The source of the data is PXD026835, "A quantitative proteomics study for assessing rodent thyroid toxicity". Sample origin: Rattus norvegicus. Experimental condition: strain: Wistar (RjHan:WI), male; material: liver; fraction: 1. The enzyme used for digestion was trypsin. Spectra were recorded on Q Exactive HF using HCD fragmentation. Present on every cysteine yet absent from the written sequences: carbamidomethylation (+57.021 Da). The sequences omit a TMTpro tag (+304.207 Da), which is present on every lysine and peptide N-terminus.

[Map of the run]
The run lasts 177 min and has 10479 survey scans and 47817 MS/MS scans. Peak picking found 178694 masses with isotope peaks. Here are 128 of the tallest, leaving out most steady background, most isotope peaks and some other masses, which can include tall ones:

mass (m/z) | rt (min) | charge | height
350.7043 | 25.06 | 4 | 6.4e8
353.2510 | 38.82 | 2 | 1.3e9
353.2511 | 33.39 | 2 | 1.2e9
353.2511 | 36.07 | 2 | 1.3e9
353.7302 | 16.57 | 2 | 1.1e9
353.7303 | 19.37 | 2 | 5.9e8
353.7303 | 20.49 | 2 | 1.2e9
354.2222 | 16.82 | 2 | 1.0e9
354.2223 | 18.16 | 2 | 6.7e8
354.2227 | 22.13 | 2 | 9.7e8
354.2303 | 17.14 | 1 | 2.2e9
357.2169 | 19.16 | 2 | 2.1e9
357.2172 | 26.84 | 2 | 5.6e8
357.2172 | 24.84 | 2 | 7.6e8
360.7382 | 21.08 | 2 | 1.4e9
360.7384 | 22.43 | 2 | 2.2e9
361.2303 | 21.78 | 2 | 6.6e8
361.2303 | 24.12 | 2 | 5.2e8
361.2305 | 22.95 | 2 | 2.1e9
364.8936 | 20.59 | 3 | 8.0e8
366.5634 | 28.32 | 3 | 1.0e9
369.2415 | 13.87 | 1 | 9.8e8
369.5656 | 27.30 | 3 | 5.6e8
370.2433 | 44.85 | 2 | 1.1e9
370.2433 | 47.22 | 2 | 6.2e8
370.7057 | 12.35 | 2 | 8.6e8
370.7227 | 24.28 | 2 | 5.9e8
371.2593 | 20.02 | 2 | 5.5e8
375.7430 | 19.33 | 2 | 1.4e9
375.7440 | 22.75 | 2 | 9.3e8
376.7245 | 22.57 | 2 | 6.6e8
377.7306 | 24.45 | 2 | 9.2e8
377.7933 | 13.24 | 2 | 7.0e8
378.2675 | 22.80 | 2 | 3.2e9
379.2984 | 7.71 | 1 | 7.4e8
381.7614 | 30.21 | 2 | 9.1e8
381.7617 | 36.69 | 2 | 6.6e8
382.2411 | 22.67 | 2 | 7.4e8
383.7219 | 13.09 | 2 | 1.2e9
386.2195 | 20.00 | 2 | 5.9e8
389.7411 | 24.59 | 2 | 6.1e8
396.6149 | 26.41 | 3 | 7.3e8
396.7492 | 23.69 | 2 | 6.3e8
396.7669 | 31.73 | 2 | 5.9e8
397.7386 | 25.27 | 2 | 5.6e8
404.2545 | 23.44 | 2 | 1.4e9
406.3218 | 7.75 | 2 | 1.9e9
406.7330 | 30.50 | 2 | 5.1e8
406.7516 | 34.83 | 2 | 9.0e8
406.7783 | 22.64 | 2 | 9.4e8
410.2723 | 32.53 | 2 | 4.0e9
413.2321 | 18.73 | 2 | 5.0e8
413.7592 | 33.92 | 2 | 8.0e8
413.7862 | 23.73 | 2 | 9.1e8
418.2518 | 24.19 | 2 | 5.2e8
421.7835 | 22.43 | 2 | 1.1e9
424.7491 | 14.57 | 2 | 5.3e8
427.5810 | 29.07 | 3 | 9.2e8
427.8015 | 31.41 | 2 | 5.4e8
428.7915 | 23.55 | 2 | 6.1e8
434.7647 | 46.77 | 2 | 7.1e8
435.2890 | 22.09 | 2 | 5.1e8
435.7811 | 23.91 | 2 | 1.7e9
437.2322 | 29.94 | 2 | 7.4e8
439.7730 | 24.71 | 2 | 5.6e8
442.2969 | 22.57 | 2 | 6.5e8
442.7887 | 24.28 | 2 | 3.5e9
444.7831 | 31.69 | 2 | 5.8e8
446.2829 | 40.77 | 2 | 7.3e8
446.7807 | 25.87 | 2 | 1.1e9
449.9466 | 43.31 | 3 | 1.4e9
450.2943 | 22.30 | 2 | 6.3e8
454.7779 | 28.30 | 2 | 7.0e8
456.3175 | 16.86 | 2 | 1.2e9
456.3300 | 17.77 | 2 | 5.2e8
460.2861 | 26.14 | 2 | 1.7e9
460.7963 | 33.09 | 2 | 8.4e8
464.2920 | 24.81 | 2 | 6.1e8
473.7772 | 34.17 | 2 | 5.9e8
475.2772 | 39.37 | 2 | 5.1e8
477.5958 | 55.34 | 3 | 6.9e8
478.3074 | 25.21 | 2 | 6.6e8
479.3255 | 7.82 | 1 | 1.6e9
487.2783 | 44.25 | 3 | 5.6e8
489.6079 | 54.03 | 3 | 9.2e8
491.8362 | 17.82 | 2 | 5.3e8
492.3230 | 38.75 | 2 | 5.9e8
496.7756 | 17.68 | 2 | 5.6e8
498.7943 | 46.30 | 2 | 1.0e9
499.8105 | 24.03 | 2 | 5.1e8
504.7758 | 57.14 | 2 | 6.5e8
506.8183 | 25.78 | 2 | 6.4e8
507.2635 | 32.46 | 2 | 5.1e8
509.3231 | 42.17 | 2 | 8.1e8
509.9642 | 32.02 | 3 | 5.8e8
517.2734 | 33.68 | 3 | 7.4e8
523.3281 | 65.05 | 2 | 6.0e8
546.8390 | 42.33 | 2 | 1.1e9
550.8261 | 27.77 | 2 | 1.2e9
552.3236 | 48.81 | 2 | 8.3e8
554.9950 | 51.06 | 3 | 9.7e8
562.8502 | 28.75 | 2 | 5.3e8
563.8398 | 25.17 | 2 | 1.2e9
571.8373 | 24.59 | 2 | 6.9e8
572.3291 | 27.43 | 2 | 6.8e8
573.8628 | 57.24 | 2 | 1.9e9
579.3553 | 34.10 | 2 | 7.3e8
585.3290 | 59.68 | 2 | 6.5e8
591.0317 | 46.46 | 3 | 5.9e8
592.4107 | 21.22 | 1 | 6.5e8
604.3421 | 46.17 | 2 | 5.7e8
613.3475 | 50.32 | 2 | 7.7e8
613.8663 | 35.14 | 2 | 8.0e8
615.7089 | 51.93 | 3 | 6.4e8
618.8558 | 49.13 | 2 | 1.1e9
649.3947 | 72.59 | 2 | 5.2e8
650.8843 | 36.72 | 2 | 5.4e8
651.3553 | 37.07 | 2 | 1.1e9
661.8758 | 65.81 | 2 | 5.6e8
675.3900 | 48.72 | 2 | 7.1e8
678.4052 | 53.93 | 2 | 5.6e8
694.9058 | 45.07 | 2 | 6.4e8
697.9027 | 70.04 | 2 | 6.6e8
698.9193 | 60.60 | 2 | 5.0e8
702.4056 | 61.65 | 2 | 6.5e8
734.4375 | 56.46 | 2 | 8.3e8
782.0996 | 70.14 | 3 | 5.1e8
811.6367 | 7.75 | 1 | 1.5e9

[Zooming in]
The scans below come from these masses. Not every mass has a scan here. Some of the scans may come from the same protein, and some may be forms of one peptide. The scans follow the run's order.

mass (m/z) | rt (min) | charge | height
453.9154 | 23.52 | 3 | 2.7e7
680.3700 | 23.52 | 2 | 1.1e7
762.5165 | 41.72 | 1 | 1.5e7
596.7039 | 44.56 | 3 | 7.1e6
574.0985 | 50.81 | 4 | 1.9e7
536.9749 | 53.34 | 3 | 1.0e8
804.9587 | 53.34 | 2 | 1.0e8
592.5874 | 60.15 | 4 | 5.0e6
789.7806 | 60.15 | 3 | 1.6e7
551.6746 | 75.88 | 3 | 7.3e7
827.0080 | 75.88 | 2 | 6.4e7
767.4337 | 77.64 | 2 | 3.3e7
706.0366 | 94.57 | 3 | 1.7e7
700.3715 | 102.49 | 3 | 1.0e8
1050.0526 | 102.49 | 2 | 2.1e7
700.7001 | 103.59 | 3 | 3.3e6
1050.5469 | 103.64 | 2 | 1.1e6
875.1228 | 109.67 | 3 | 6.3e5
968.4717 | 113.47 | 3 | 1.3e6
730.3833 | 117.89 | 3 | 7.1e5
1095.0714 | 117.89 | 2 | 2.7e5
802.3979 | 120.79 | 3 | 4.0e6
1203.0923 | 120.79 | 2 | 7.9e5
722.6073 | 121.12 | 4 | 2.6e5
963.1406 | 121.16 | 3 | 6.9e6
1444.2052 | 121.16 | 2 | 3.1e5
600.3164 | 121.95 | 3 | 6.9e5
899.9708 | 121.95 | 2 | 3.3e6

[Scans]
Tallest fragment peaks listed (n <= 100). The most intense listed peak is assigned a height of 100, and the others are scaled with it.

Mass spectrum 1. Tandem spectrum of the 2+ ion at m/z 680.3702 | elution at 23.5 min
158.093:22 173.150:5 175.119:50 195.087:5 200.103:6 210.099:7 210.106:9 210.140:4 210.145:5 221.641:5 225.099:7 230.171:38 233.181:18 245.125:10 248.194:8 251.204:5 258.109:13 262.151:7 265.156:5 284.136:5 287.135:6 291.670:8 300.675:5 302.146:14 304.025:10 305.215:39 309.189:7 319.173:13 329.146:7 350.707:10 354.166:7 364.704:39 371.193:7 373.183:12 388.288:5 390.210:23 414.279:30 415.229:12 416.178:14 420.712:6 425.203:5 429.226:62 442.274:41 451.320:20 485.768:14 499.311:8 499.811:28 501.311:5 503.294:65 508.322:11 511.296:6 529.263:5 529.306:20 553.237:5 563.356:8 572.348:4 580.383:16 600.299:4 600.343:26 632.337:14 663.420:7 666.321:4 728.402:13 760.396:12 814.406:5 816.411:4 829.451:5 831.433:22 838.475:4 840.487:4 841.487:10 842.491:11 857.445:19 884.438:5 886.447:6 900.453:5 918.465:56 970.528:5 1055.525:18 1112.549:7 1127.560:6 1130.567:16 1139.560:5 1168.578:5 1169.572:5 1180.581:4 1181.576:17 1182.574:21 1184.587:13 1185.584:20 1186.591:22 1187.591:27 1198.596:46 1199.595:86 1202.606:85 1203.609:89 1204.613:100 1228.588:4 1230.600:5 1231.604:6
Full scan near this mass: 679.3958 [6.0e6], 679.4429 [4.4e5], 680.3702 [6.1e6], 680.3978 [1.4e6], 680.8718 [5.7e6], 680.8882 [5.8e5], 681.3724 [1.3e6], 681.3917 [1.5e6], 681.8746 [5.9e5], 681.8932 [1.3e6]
Ranked matches: {"HSAQELAGSR": "99%"}
What each peak is: 503.294 y5; 429.226 b5^2; 918.465 y9; 175.119 y1; 442.274 b1; 305.215 intact tag; 414.279 a1; 600.343 b3; 390.210 y4; 831.433 y8; 158.093 y1-NH3; 529.306 b2; 857.445 b5; 485.768 b6^2; 302.146 y3-NH3; 632.337 y6; 416.178 int. SAQE; 728.402 b4; 319.173 y3; 373.183 y4-NH3; 760.396 y7; 245.125 y2-NH3; 262.151 y2; 371.193 int. QEL; 329.146 int. AQE; 511.296 b2-H2O; 420.712 b5-NH3^2; 287.135 int. SAQ; 829.451 a5; 970.528 b6; 900.453 y9-H2O; 814.406 y8-NH3; 501.311 a2; 572.348 a3

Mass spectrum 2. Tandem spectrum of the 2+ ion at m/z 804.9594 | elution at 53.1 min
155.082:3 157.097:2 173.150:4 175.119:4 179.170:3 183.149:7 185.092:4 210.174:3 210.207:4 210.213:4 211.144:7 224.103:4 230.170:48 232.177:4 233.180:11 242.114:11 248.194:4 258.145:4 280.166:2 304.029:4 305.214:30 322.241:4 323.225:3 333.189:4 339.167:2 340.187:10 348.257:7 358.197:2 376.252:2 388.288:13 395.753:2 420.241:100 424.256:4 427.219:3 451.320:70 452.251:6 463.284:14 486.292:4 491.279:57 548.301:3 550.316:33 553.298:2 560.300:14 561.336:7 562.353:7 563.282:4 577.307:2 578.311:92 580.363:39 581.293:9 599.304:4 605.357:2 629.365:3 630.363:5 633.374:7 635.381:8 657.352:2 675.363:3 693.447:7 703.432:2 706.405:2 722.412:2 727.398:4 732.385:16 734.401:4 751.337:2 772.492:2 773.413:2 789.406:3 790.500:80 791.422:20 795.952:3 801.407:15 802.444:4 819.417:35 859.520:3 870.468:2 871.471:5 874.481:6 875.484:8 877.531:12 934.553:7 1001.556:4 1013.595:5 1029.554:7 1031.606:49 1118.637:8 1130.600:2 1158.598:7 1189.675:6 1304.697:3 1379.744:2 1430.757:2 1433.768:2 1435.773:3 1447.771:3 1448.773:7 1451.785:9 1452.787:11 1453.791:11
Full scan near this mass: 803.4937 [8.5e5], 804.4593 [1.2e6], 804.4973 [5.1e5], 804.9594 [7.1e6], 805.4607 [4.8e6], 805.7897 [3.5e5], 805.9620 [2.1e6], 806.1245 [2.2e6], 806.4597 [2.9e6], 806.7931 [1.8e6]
Ranked matches: {"DASPGSPLEK": "99%"}
What each peak is: 420.241 b1; 578.311 b3; 790.500 y4; 451.320 y1; 491.279 b2; 1031.606 y7; 580.363 y2; 819.417 b6; 550.316 a3; 305.214 intact tag; 791.422 a6; 732.385 b5; 801.407 b6-H2O; 560.300 b3-H2O; 463.284 a2; 877.531 y5; 242.114 int. SPG; 340.187 int. PLE; 581.293 int. PGSPLE; 1118.637 y8; 562.353 y2-H2O; 693.447 y3; 1029.554 b8; 934.553 y6; 211.144 int. PL; 183.149 int. PL-CO; 1158.598 b9; 452.251 int. PGSPL; 1189.675 y9; 1013.595 y7-H2O; 1001.556 a8; 224.103 int. SPG-H2O; 185.092 int. SP; 427.219 int. SPLE; 155.082 int. PG; 859.520 y5-H2O; 675.363 b4; 795.952 precursor-H2O^2; 772.492 y4-H2O; 157.097 int. SP-CO; 657.352 b4-H2O; 339.167 int. PGSP; 1130.600 a9

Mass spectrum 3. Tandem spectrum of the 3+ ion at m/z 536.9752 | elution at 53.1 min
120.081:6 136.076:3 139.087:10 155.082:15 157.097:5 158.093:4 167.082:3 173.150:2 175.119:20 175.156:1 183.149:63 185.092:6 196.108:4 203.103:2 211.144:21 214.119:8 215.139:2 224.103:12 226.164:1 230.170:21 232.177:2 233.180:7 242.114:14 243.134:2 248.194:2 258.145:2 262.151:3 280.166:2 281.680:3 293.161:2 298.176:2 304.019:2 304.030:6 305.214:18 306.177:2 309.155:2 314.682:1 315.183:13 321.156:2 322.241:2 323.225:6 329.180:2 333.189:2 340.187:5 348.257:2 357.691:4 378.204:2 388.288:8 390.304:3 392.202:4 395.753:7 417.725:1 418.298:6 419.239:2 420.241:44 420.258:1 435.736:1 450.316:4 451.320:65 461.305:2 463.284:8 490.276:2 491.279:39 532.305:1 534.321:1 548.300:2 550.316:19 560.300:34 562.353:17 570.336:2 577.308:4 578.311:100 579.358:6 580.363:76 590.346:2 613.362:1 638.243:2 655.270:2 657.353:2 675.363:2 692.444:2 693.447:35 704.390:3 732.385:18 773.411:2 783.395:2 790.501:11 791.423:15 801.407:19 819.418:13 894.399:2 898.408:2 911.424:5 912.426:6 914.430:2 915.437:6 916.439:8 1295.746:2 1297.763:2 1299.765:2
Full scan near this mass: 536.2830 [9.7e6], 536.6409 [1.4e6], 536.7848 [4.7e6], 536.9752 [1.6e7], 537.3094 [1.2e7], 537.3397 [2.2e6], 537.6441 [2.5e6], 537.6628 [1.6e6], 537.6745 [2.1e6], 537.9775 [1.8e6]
Same neutral mass as scan 2, at another charge and at about the same time. Recurring here: scan 2's b3, b4, b5, b6, y1, y2, y3 and y4.
Ranked matches: {"DASPGSPLEK": "99%"}
What each peak is: 578.311 b3; 580.363 y2; 451.320 y1; 183.149 int. PL-CO; 420.241 b1; 491.279 b2; 693.447 y3; 560.300 b3-H2O; 211.144 int. PL; 550.316 a3; 801.407 b6-H2O; 732.385 b5; 305.214 intact tag; 562.353 y2-H2O; 155.082 int. PG; 791.423 a6; 242.114 int. SPG; 819.418 b6; 224.103 int. SPG-H2O; 790.501 y4; 463.284 a2; 395.753 y4^2; 185.092 int. SP; 340.187 int. PLE; 157.097 int. SP-CO; 167.082 int. SP-H2O; 281.680 y2-H2O^2; 704.390 a5; 280.166 int. SPL-H2O; 215.139 int. LE-CO; 657.353 b4-H2O; 243.134 int. LE; 298.176 int. SPL; 675.363 b4; 226.164 y1^2

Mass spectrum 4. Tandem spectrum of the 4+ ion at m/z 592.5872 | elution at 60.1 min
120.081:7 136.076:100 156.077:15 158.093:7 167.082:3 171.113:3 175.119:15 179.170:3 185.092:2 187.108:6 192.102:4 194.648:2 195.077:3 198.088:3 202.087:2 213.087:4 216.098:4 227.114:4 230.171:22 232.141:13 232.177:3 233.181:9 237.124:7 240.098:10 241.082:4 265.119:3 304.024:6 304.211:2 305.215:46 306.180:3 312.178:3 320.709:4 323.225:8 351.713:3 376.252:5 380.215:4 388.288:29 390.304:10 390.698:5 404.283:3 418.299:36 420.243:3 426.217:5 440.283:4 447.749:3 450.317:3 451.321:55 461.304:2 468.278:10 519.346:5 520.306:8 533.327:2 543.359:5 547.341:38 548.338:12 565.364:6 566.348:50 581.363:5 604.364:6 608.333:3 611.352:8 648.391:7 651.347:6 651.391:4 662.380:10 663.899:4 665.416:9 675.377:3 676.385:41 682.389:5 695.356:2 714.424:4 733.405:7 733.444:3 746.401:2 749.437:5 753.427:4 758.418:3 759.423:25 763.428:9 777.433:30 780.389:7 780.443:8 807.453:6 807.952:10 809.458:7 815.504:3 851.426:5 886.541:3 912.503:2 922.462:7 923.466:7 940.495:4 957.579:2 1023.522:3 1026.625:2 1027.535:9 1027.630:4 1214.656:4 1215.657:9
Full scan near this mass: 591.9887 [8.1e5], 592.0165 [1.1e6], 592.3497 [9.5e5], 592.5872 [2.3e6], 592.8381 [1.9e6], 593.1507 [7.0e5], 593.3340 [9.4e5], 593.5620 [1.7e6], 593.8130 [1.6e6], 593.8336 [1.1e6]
Ranked matches: {"LEETYTNKDVDK": "99%"}
What each peak is: 136.076 Y immonium; 451.321 y1; 566.348 y2; 305.215 intact tag; 676.385 b3; 547.341 b2; 418.299 b1; 777.433 b4; 759.423 b4-H2O; 548.338 y2-H2O; 662.380 int. NKD; 390.304 a1; 665.416 y3; 763.428 int. TNKD; 780.443 y4; 237.124 int. TY-CO; 648.391 a3; 749.437 a4; 519.346 a2; 216.098 int. TN; 940.495 b5; 714.424 y7^2; 663.899 y6^2; 265.119 int. TY; 198.088 int. TN-H2O; 912.503 a5

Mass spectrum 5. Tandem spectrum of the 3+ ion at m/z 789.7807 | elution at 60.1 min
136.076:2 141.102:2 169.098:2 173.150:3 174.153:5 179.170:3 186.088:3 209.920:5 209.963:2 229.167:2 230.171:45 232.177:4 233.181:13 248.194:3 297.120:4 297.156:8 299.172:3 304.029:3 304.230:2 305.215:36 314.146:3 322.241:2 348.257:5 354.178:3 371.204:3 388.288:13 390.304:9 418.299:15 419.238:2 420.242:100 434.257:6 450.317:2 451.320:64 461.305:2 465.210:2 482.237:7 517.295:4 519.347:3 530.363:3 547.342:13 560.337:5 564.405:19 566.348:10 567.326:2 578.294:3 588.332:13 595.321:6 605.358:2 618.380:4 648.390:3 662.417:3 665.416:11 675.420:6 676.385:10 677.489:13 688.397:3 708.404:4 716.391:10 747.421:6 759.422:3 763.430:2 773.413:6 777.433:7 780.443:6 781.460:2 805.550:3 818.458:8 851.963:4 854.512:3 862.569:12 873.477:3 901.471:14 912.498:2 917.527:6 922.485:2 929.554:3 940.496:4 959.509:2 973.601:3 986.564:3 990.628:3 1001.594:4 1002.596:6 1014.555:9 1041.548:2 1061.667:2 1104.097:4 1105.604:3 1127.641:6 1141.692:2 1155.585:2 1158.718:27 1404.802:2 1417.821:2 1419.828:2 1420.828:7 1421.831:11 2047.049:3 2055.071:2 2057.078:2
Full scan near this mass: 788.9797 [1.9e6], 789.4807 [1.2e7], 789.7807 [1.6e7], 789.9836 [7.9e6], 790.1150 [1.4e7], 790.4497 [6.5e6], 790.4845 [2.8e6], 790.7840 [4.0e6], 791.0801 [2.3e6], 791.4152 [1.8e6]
Same neutral mass as scan 4, in a different charge state and at about the same time. Recurring here: that scan's b2, b3, b4, b5, y1, y2, y3 and y4.
Ranked matches: {"LEETYTNKDVDK": "99%"}
What each peak is: 451.320 y1; 305.215 intact tag; 418.299 b1; 547.342 b2; 665.416 y3; 676.385 b3; 566.348 y2; 390.304 a1; 777.433 b4; 780.443 y4; 940.496 b5; 851.963 b9^2; 519.347 a2; 648.390 a3; 759.422 b4-H2O; 136.076 Y immonium; 912.498 a5; 763.430 int. TNKD; 1041.548 b6; 922.485 b5-H2O; 1155.585 b7

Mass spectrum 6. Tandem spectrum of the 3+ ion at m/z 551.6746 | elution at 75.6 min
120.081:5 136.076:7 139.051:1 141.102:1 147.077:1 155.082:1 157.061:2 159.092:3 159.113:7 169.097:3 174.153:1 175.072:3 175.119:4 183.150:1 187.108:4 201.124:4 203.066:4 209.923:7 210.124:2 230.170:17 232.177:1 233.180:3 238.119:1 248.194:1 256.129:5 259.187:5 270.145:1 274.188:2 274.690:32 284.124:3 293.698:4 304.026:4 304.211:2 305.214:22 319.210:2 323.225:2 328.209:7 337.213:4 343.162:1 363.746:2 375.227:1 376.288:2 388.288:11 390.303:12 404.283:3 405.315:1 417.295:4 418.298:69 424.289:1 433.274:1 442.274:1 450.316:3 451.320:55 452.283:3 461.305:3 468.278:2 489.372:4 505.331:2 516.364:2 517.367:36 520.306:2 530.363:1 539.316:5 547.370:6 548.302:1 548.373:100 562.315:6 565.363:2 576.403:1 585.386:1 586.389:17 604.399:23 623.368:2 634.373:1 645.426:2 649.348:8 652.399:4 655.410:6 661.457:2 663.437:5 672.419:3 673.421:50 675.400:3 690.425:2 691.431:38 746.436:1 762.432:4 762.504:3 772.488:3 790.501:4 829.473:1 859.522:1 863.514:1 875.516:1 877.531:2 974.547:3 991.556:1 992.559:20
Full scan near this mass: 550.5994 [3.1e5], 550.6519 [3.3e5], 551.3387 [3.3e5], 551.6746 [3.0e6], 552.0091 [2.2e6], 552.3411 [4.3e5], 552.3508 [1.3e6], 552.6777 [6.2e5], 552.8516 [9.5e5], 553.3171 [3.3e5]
Ranked matches: {"LVSSVSDLPK": "99%"}
What each peak is: 548.373 y2; 418.298 b1; 451.320 y1; 673.421 b4-H2O; 691.431 b4; 517.367 b2; 274.690 y2^2; 604.399 b3; 305.214 intact tag; 992.559 b7; 586.389 b3-H2O; 390.303 a1; 159.113 int. VS-CO; 663.437 a4; 790.501 b5; 187.108 int. VS; 203.066 int. SD; 489.372 a2; 175.072 int. SS; 169.097 int. VS-H2O; 974.547 b7-H2O; 772.488 b5-H2O; 762.504 a5; 157.061 int. SS-H2O; 661.457 y3; 877.531 b6; 859.522 b6-H2O; 863.514 y5; 576.403 a3; 147.077 int. SS-CO; 530.363 y2-H2O

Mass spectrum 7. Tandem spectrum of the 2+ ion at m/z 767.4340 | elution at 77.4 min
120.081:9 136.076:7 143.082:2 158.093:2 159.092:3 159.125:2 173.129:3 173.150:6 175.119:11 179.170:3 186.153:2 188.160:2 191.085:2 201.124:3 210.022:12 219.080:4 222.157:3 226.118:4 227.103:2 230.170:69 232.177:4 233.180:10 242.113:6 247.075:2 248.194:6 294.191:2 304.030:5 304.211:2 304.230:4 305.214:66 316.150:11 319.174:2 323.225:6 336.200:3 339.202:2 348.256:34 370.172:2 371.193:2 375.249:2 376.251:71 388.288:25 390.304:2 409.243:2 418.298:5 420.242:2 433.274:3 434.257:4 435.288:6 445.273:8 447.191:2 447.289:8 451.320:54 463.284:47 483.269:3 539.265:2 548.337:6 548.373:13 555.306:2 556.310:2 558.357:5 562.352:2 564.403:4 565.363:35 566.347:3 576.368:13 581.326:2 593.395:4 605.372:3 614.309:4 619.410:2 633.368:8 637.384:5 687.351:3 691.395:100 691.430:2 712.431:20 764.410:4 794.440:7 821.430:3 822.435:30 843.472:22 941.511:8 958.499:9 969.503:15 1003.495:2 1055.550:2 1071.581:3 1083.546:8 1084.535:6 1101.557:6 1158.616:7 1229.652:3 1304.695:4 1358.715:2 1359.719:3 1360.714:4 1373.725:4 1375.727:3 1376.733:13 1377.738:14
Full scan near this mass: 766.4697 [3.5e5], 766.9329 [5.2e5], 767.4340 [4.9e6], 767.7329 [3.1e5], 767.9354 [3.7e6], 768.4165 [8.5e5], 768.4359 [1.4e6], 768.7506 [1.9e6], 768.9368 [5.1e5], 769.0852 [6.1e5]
Ranked matches: {"ASLDMFNK": "99%"}
What each peak is: 691.395 b4; 376.251 b1; 305.214 intact tag; 451.320 y1; 463.284 b2; 565.363 y2; 348.256 a1; 822.435 b5; 843.472 y4; 712.431 y3; 969.503 b6; 576.368 b3; 548.373 a3; 316.150 int. SLD; 120.081 F immonium; 958.499 y5; 1083.546 b7; 941.511 a6; 445.273 b2-H2O; 794.440 a5; 1158.616 y7; 435.288 a2; 548.337 y2-NH3; 558.357 b3-H2O; 219.080 int. DM-CO; 201.124 int. SL; 1071.581 y6; 173.129 int. SL-CO; 447.191 int. SLDM; 1055.550 a7; 247.075 int. DM

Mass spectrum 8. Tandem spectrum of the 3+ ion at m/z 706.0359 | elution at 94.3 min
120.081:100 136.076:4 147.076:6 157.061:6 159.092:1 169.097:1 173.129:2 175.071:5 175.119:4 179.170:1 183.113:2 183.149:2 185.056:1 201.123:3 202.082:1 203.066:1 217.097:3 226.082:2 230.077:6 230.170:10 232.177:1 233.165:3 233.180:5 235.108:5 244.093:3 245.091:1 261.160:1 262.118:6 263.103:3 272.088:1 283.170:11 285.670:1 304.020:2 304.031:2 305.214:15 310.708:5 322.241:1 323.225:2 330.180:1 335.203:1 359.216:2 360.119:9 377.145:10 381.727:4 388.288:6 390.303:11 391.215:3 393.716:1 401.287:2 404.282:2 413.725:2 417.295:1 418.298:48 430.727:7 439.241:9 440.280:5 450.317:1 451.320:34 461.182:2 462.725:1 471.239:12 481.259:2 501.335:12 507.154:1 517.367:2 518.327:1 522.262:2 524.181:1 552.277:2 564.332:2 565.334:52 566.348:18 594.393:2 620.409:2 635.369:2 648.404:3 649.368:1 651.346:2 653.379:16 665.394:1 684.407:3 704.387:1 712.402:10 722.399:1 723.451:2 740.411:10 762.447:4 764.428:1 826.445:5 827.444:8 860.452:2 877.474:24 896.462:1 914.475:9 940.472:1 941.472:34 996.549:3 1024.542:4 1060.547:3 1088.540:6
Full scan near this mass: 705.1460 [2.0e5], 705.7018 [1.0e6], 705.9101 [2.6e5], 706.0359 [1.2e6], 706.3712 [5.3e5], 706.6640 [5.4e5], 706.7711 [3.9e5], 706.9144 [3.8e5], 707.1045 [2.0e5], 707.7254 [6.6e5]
Ranked matches: {"LM(+15.99)FNDFLSSSSDK at M+1": "99%"}
What each peak is: 120.081 F immonium; 565.334 b2; 418.298 b1; 451.320 y1; 941.472 b5; 877.474 b5-CH4SO; 566.348 y2; 653.379 y3; 305.214 intact tag; 501.335 b2-CH4SO; 390.303 a1; 712.402 b3; 377.145 int. FND; 740.411 y4; 914.475 y6; 827.444 y5; 262.118 int. FN; 1088.540 b6; 157.061 int. SS-H2O; 230.077 int. ND; 147.076 int. SS-CO; 235.108 int. DF-CO; 175.071 int. SS; 826.445 b4; 1024.542 b6-CH4SO; 762.447 b4-CH4SO; 233.165 int. FL-CO; 201.123 int. LS; 648.404 b3-CH4SO; 684.407 a3; 263.103 int. DF; 1060.547 a6; 183.113 int. LS-H2O; 173.129 int. LS-CO; 635.369 y3-H2O; 896.462 y6-H2O; 722.399 y4-H2O; 203.066 int. SD; 524.181 int. M(+15.99)FND; 202.082 int. ND-CO; 261.160 int. FL; 185.056 int. SD-H2O

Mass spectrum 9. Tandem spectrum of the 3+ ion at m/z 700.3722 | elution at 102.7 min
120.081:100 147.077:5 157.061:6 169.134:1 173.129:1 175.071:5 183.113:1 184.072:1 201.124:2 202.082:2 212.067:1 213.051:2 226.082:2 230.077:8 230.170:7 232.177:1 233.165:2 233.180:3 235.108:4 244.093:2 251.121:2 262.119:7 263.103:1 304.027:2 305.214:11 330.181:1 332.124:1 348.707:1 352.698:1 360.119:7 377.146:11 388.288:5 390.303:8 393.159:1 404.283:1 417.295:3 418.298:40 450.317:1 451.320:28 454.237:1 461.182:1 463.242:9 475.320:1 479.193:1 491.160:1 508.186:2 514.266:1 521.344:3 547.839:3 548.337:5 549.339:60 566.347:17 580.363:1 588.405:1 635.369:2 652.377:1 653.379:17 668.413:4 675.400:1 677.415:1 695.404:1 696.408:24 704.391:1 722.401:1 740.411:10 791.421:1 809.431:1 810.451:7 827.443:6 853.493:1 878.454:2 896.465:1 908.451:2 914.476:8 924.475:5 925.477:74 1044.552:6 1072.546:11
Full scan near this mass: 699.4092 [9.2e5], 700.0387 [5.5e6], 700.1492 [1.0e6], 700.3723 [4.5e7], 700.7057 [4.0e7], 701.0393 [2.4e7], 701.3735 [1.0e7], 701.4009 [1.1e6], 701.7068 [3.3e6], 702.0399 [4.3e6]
Ranked matches: {"LMFNDFLSSSSDK": "99%"}
What each peak is: 120.081 F immonium; 925.477 b5; 549.339 b2; 418.298 b1; 451.320 y1; 696.408 b3; 653.379 y3; 566.347 y2; 305.214 intact tag; 1072.546 b6; 377.146 int. FND; 740.411 y4; 230.077 int. ND; 390.303 a1; 914.476 y6; 810.451 b4; 262.119 int. FN; 827.443 y5; 1044.552 a6; 157.061 int. SS-H2O; 548.337 y2-H2O; 147.077 int. SS-CO; 175.071 int. SS; 235.108 int. DF-CO; 668.413 a3; 521.344 a2; 201.124 int. LS; 908.451 b5-NH3; 508.186 int. MFND; 635.369 y3-H2O; 202.082 int. ND-CO; 896.465 y6-H2O; 263.103 int. DF; 173.129 int. LS-CO; 809.431 y5-H2O; 183.113 int. LS-H2O; 722.401 y4-H2O; 393.159 int. MFN

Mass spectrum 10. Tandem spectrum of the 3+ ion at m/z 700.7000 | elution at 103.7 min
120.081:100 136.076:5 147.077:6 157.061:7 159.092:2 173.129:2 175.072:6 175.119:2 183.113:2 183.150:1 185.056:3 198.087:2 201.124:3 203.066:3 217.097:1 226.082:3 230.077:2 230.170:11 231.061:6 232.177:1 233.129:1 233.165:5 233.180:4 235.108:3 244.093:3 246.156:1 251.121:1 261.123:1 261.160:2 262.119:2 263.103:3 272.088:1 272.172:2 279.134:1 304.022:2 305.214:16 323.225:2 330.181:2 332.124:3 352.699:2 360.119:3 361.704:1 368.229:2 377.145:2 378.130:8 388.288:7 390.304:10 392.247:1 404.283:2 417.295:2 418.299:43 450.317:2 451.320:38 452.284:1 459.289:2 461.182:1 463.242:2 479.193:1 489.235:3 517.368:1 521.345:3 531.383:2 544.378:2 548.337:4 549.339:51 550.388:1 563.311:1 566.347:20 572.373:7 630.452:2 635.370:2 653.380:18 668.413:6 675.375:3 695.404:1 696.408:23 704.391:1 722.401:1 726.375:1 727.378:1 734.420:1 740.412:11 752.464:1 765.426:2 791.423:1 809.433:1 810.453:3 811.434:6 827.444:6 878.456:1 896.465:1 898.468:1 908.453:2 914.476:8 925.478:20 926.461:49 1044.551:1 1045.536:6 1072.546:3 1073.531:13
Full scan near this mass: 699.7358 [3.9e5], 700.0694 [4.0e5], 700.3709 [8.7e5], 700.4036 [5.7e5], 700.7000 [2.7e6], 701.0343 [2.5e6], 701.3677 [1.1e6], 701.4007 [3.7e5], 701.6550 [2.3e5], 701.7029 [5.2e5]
Relative to scan 9, the neutral mass is about 0.98 Da heavier. Shared peaks include scan 9's b2, b3, y1, y2, y3, y4, y5 and y6. Shifted by that mass: scan 9's b4 to 811.434, b5 to 926.461, b6 to 1073.531.
Ranked matches: {"LMFN(+0.98)DFLSSSSDK": "95%"}
What each peak is: 120.081 F immonium; 549.339 b2; 926.461 b5; 418.299 b1; 451.320 y1; 696.408 b3; 566.347 y2; 653.380 y3; 305.214 intact tag; 1073.531 b6; 740.412 y4; 390.304 a1; 914.476 y6; 378.130 int. FN(+0.98)D; 157.061 int. SS-H2O; 827.444 y5; 1045.536 a6; 147.077 int. SS-CO; 668.413 a3; 175.072 int. SS; 811.434 b4; 231.061 int. N(+0.98)D; 233.165 int. FL-CO; 548.337 y2-H2O; 201.124 int. LS; 521.345 a2; 203.066 int. SD; 185.056 int. SD-H2O; 263.103 int. FN(+0.98); 235.108 int. FN(+0.98)-CO; 183.113 int. LS-H2O; 173.129 int. LS-CO; 908.453 b5-H2O; 635.370 y3-H2O; 261.160 int. FL; 722.401 y4-H2O; 361.704 y4-H2O^2; 898.468 a5; 896.465 y6-H2O; 809.433 y5-H2O

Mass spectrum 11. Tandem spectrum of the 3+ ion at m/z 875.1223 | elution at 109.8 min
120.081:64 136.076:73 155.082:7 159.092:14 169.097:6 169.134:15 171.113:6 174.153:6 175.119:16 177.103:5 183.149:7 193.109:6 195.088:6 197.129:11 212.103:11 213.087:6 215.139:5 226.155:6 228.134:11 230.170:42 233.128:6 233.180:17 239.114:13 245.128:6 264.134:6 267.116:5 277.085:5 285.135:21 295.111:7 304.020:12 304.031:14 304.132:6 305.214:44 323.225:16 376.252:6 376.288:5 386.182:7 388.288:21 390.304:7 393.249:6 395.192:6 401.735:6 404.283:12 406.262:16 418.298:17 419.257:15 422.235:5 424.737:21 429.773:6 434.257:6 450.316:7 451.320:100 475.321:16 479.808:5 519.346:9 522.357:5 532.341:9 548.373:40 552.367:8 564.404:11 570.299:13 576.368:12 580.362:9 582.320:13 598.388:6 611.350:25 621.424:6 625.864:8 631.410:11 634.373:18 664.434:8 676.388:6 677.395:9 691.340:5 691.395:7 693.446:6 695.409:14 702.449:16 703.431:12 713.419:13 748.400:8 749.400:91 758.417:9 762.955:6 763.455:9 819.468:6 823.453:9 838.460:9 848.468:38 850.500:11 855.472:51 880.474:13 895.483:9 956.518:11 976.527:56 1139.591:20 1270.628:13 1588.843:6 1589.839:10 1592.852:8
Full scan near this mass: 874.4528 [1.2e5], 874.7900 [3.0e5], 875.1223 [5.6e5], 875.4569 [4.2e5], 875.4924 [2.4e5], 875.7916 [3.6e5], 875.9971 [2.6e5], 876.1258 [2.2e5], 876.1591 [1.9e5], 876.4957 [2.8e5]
Ranked matches: {"TLDDVQYMIFHTPFCK": "99%"}
What each peak is: 451.320 y1; 749.400 b4; 136.076 Y immonium; 120.081 F immonium; 976.527 b6; 855.472 y4; 305.214 intact tag; 848.468 b5; 611.350 y2; 285.135 int. FH; 1139.591 b7; 634.373 b3; 406.262 b1; 1270.628 b8; 239.114 int. HT; 228.134 int. VQ; 956.518 y5; 758.417 y3; 519.346 b2; 386.182 int. FHT; 295.111 int. YM; 245.128 int. PF; 267.116 int. YM-CO

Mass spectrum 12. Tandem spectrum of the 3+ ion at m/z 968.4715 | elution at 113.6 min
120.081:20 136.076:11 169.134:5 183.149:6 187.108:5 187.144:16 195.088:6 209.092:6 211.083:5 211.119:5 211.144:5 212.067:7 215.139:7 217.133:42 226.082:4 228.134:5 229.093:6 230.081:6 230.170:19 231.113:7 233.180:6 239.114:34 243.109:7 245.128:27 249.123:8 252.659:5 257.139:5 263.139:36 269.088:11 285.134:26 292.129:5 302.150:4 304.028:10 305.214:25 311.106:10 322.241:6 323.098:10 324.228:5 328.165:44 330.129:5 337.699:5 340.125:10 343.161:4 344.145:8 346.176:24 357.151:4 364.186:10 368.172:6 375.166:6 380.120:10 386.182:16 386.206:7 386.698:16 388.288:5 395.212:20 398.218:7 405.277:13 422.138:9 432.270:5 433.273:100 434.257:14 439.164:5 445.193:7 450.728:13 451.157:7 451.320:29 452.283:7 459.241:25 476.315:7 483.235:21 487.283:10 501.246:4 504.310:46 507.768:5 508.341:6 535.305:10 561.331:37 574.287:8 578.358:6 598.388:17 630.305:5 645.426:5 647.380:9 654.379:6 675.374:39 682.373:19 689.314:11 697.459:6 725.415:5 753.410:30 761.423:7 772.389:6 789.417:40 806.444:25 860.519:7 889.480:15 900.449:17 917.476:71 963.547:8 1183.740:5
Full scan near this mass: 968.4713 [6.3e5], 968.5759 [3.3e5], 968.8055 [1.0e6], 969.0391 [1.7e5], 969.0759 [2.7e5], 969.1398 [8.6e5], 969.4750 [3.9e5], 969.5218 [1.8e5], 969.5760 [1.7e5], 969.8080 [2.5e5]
Ranked matches: {"QAGNNQPFTLDDVQYM(+15.99)IFHTPF": "90%"}
What each peak is: 433.273 b1; 917.476 b6; 504.310 b2; 789.417 b5; 675.374 b4; 561.331 b3; 263.139 y2; 245.128 y2-H2O; 305.214 intact tag; 346.176 y3-H2O; 483.235 y4-H2O; 120.081 F immonium; 900.449 b6-NH3; 386.182 int. FHT; 889.480 a6; 405.277 a1; 136.076 Y immonium; 689.314 int. PFTLDD; 487.283 b2-NH3; 364.186 y3; 647.380 a4; 574.287 int. PFTLD; 344.145 int. LDD; 398.218 int. IFH; 476.315 a2; 761.423 a5; 243.109 int. AGN; 445.193 int. TLDD; 368.172 int. FHT-H2O; 772.389 b5-NH3; 630.305 y5-H2O; 439.164 int. QYM(+15.99); 330.129 int. DDV; 357.151 int. NNQ; 343.161 int. DVQ; 501.246 y4

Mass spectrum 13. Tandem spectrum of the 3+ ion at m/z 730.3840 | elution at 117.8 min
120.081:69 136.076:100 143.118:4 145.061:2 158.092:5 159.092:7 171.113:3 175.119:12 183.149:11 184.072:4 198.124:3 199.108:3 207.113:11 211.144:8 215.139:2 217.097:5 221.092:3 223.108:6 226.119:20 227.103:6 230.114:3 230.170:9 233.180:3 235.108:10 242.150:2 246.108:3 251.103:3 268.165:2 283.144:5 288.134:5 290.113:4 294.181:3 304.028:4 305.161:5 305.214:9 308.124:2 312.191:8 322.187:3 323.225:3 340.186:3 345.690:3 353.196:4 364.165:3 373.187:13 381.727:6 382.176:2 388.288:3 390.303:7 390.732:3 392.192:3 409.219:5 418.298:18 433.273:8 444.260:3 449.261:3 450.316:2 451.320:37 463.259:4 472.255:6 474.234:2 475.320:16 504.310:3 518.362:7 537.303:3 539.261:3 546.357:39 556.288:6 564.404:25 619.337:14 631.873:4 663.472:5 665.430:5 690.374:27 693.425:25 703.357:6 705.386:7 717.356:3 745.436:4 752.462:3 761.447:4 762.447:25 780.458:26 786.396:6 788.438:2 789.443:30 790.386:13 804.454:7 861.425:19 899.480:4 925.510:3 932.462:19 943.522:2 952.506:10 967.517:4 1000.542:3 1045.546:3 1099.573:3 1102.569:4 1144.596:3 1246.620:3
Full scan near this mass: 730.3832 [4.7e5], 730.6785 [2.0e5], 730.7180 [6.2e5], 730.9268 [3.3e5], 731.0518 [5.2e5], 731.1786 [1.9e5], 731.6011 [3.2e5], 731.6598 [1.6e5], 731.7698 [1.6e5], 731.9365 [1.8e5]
Ranked matches: {"IGAFSYGSGLAASFFSFR": "99%"}
What each peak is: 136.076 Y immonium; 120.081 F immonium; 546.357 b3; 780.458 b5; 762.447 b5-H2O; 693.425 b4; 932.462 y8; 861.425 y7; 418.298 b1; 475.320 b2; 790.386 y6; 175.119 y1; 207.113 int. FS-CO; 235.108 int. FS; 305.214 intact tag; 518.362 a3; 390.303 a1; 556.288 y4; 703.357 y5; 223.108 int. SY-CO; 305.161 y2-NH3; 217.097 int. FS-H2O; 158.092 y1-NH3; 665.430 a4; 409.219 y3; 143.118 int. GL-CO; 290.113 int. SYG-H2O; 1102.569 y10; 392.192 y3-NH3; 171.113 int. GL; 752.462 a5; 1144.596 b9; 1246.620 y12; 322.187 y2; 1045.546 y9; 539.261 y4-NH3; 230.114 int. AAS; 1000.542 b7; 251.103 int. SY; 364.165 int. SFF-H2O; 925.510 b6-H2O; 221.092 int. YG; 943.522 b6; 308.124 int. SYG; 242.150 int. GLA; 145.061 int. GS; 382.176 int. SFF

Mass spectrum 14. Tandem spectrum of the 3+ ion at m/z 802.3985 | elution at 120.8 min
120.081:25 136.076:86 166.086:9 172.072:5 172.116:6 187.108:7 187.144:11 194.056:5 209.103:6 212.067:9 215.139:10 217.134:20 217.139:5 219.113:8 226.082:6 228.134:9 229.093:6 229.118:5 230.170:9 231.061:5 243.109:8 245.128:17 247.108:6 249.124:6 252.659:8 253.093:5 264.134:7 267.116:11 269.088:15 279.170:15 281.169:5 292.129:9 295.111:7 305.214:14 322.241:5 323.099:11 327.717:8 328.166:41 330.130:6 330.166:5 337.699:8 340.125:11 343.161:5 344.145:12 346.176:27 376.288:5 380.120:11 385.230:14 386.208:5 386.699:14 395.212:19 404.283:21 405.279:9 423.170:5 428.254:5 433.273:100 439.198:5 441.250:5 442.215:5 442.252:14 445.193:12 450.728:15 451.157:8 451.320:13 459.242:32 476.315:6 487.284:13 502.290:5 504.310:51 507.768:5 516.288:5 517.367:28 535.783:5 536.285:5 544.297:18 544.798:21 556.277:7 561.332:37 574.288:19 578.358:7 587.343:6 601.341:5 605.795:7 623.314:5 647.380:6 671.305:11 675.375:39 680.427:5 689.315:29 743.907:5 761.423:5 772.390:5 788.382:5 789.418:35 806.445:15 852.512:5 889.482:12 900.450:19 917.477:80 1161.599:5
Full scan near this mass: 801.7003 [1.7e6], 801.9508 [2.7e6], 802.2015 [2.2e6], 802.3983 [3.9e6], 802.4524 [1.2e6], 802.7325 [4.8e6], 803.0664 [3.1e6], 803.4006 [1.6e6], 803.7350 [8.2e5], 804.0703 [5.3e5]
Compared with scan 12, this peptide measures about 498.22 Da lighter. Recurring here: scan 12's b1, b2, b3, b4, b5 and b6.
Ranked matches: {"QAGNNQPFTLDDVQYMIF": "99%"}
What each peak is: 433.273 b1; 136.076 Y immonium; 917.477 b6; 504.310 b2; 328.166 int. PFT-H2O; 675.375 b4; 561.332 b3; 789.418 b5; 689.315 int. PFTLDD; 346.176 int. PFT; 120.081 F immonium; 217.134 int. PF-CO; 900.450 b6-NH3; 574.288 int. PFTLD; 245.128 int. PF; 279.170 y2; 305.214 intact tag; 487.284 b2-NH3; 889.482 a6; 344.145 int. LDD; 445.193 int. TLDD; 267.116 int. YM-CO; 187.144 int. TL-CO; 215.139 int. TL; 228.134 int. VQ; 166.086 y1; 405.279 a1; 292.129 int. QY; 243.109 int. NQ; 264.134 int. QY-CO; 295.111 int. YM; 330.130 int. DDV; 647.380 a4; 229.093 int. NN; 476.315 a2; 249.124 int. FT; 172.072 int. GN; 330.166 int. TLD; 772.390 b5-NH3; 1161.599 b8; 761.423 a5; 231.061 int. DD; 229.118 int. LD; 343.161 int. DVQ; 423.170 int. QYM

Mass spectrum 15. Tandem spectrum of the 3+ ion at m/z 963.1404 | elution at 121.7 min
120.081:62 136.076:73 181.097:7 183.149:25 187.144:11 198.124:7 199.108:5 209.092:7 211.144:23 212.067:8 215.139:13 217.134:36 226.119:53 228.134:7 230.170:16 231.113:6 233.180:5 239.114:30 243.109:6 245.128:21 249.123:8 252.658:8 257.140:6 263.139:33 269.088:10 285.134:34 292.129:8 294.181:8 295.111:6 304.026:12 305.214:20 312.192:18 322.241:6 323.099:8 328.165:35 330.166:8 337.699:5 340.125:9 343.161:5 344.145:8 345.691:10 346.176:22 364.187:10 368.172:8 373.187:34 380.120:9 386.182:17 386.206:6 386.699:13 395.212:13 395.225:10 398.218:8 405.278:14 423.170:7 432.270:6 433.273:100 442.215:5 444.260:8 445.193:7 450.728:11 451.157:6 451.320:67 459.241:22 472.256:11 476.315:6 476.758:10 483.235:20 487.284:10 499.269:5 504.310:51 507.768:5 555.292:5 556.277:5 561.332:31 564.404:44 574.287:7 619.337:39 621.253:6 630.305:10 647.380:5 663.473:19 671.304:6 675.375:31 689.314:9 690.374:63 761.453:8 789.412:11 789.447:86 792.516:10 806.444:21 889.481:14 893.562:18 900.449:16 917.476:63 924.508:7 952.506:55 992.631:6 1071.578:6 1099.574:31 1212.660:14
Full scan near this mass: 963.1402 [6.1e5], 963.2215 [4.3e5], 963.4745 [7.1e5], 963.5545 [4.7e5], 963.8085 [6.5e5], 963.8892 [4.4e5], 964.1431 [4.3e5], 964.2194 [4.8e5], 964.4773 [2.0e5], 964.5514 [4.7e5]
Relative to scan 12, the neutral mass is about 15.99 Da lighter. Recurring here: that scan's b1, b2, b3, b4, b5, b6, y2 and y3.
Ranked matches: {"QAGNNQPFTLDDVQYMIFHTPF": "90%"}
What each peak is: 433.273 b1; 136.076 Y immonium; 917.476 b6; 120.081 F immonium; 504.310 b2; 373.187 int. QPF; 263.139 y2; 561.332 b3; 675.375 b4; 346.176 y3-H2O; 245.128 y2-H2O; 305.214 intact tag; 483.235 y4-H2O; 386.182 int. FHT; 900.449 b6-NH3; 405.278 a1; 889.481 a6; 789.412 b5; 630.305 y5-H2O; 487.284 b2-NH3; 364.187 y3; 689.314 int. PFTLDD; 368.172 int. FHT-H2O; 344.145 int. LDD; 398.218 int. IFH; 330.166 int. TLD; 574.287 int. PFTLD; 423.170 int. QYM; 445.193 int. TLDD; 243.109 int. AGN; 476.315 a2; 647.380 a4; 343.161 int. DVQ; 499.269 int. IFHT

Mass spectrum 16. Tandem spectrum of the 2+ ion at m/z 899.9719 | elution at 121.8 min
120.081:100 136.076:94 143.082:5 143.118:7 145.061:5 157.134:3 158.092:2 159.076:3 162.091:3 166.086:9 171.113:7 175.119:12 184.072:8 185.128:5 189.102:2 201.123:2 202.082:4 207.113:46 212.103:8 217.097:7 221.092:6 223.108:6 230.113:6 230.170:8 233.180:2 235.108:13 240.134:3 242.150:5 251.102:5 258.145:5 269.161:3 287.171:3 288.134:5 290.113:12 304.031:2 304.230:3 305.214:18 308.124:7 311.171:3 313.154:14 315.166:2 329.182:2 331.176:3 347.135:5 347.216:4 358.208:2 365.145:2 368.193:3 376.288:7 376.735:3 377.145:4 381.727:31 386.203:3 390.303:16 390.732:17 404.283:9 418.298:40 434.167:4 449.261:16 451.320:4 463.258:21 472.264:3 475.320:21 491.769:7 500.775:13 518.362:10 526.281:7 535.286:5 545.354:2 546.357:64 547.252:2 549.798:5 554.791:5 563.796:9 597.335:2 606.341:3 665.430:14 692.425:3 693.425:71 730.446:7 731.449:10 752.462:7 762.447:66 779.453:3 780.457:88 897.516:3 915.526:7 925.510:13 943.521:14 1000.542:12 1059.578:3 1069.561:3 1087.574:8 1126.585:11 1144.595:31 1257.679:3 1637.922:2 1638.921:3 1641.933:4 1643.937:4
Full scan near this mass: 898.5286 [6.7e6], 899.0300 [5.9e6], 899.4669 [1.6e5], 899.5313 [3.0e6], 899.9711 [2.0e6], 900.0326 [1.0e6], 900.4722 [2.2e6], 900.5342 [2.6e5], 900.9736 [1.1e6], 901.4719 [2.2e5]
Against scan 13, the neutral mass is about 390.20 Da lighter. The peaks in common include scan 13's b1, b2, b3, b4, b5, b6, b7 and b9. Shifted by that mass: scan 13's y4 to 166.086 (y1 here), y5 to 313.154 (y2 here).
Ranked matches: {"IGAFSYGSGLAASFF": "99%"}
What each peak is: 120.081 F immonium; 136.076 Y immonium; 780.457 b5; 693.425 b4; 762.447 b5-H2O; 546.357 b3; 207.113 int. FS-CO; 418.298 b1; 1144.595 b9; 475.320 b2; 305.214 intact tag; 390.303 a1; 313.154 y2; 943.521 b6; 665.430 a4; 235.108 int. FS; 925.510 b6-H2O; 1000.542 b7; 290.113 int. SYG-H2O; 1126.585 b9-H2O; 518.362 a3; 166.086 y1; 1087.574 b8; 212.103 int. AAS-H2O; 184.072 int. GSG-H2O; 915.526 a6; 171.113 int. GL; 752.462 a5; 143.118 int. GL-CO; 308.124 int. SYG; 217.097 int. FS-H2O; 223.108 int. SY-CO; 230.113 int. AAS; 221.092 int. YG; 185.128 int. LA; 242.150 int. GLA; 143.082 int. AA; 251.102 int. SY; 145.061 int. GS; 258.145 int. SGL; 202.082 int. GSG; 159.076 int. AS; 1059.578 a8; 1069.561 b8-H2O; 157.134 int. LA-CO; 240.134 int. SGL-H2O; 1257.679 b10; 315.166 int. GSGL; 329.182 int. SGLA; 365.145 int. YGSG

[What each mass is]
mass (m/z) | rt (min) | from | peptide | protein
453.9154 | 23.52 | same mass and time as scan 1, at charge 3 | HSAQELAGSR | Hmgcs2
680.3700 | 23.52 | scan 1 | HSAQELAGSR | Hmgcs2
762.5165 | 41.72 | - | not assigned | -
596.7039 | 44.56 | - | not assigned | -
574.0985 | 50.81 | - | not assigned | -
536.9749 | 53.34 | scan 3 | DASPGSPLEK | Hmgcs2
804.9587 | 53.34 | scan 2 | DASPGSPLEK | Hmgcs2
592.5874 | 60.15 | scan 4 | LEETYTNKDVDK | Hmgcs2
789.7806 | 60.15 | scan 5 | LEETYTNKDVDK | Hmgcs2
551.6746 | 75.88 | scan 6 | LVSSVSDLPK | Hmgcs2
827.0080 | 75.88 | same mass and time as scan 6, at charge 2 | LVSSVSDLPK | Hmgcs2
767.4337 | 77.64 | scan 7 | ASLDMFNK | Hmgcs2
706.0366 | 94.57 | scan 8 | LM(+15.99)FNDFLSSSSDK at M+1 | Hmgcs2
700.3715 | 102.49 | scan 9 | LMFNDFLSSSSDK | Hmgcs2
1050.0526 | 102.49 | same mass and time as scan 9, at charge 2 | LMFNDFLSSSSDK | Hmgcs2
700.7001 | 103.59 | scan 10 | LMFN(+0.98)DFLSSSSDK | Hmgcs2
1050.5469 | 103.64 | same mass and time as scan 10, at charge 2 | LMFN(+0.98)DFLSSSSDK | Hmgcs2
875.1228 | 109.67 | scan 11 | TLDDVQYMIFHTPFCK | Hmgcs2
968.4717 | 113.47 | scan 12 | QAGNNQPFTLDDVQYM(+15.99)IFHTPF | Hmgcs2
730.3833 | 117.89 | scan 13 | IGAFSYGSGLAASFFSFR | Hmgcs2
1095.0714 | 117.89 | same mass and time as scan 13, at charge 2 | IGAFSYGSGLAASFFSFR | Hmgcs2
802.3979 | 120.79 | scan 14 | QAGNNQPFTLDDVQYMIF | Hmgcs2
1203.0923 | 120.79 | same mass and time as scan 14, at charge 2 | QAGNNQPFTLDDVQYMIF | Hmgcs2
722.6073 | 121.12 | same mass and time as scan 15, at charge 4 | QAGNNQPFTLDDVQYMIFHTPF | Hmgcs2
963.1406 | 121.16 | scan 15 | QAGNNQPFTLDDVQYMIFHTPF | Hmgcs2
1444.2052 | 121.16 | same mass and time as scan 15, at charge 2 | QAGNNQPFTLDDVQYMIFHTPF | Hmgcs2
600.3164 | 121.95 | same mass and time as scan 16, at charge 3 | IGAFSYGSGLAASFF | Hmgcs2
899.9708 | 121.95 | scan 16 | IGAFSYGSGLAASFF | Hmgcs2

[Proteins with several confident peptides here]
- Scans 1, 2, 3, 4, 5, 6, 7, 8, 9, 10, 11, 12, 13, 14, 15 and 16: 11 peptides of Hydroxymethylglutaryl-CoA synthase, mitochondrial (Hmgcs2, P22791). These scans cover residues 283-306, 315-327, 343-354, 359-366, 397-424 and 428-447 of its 508 residues.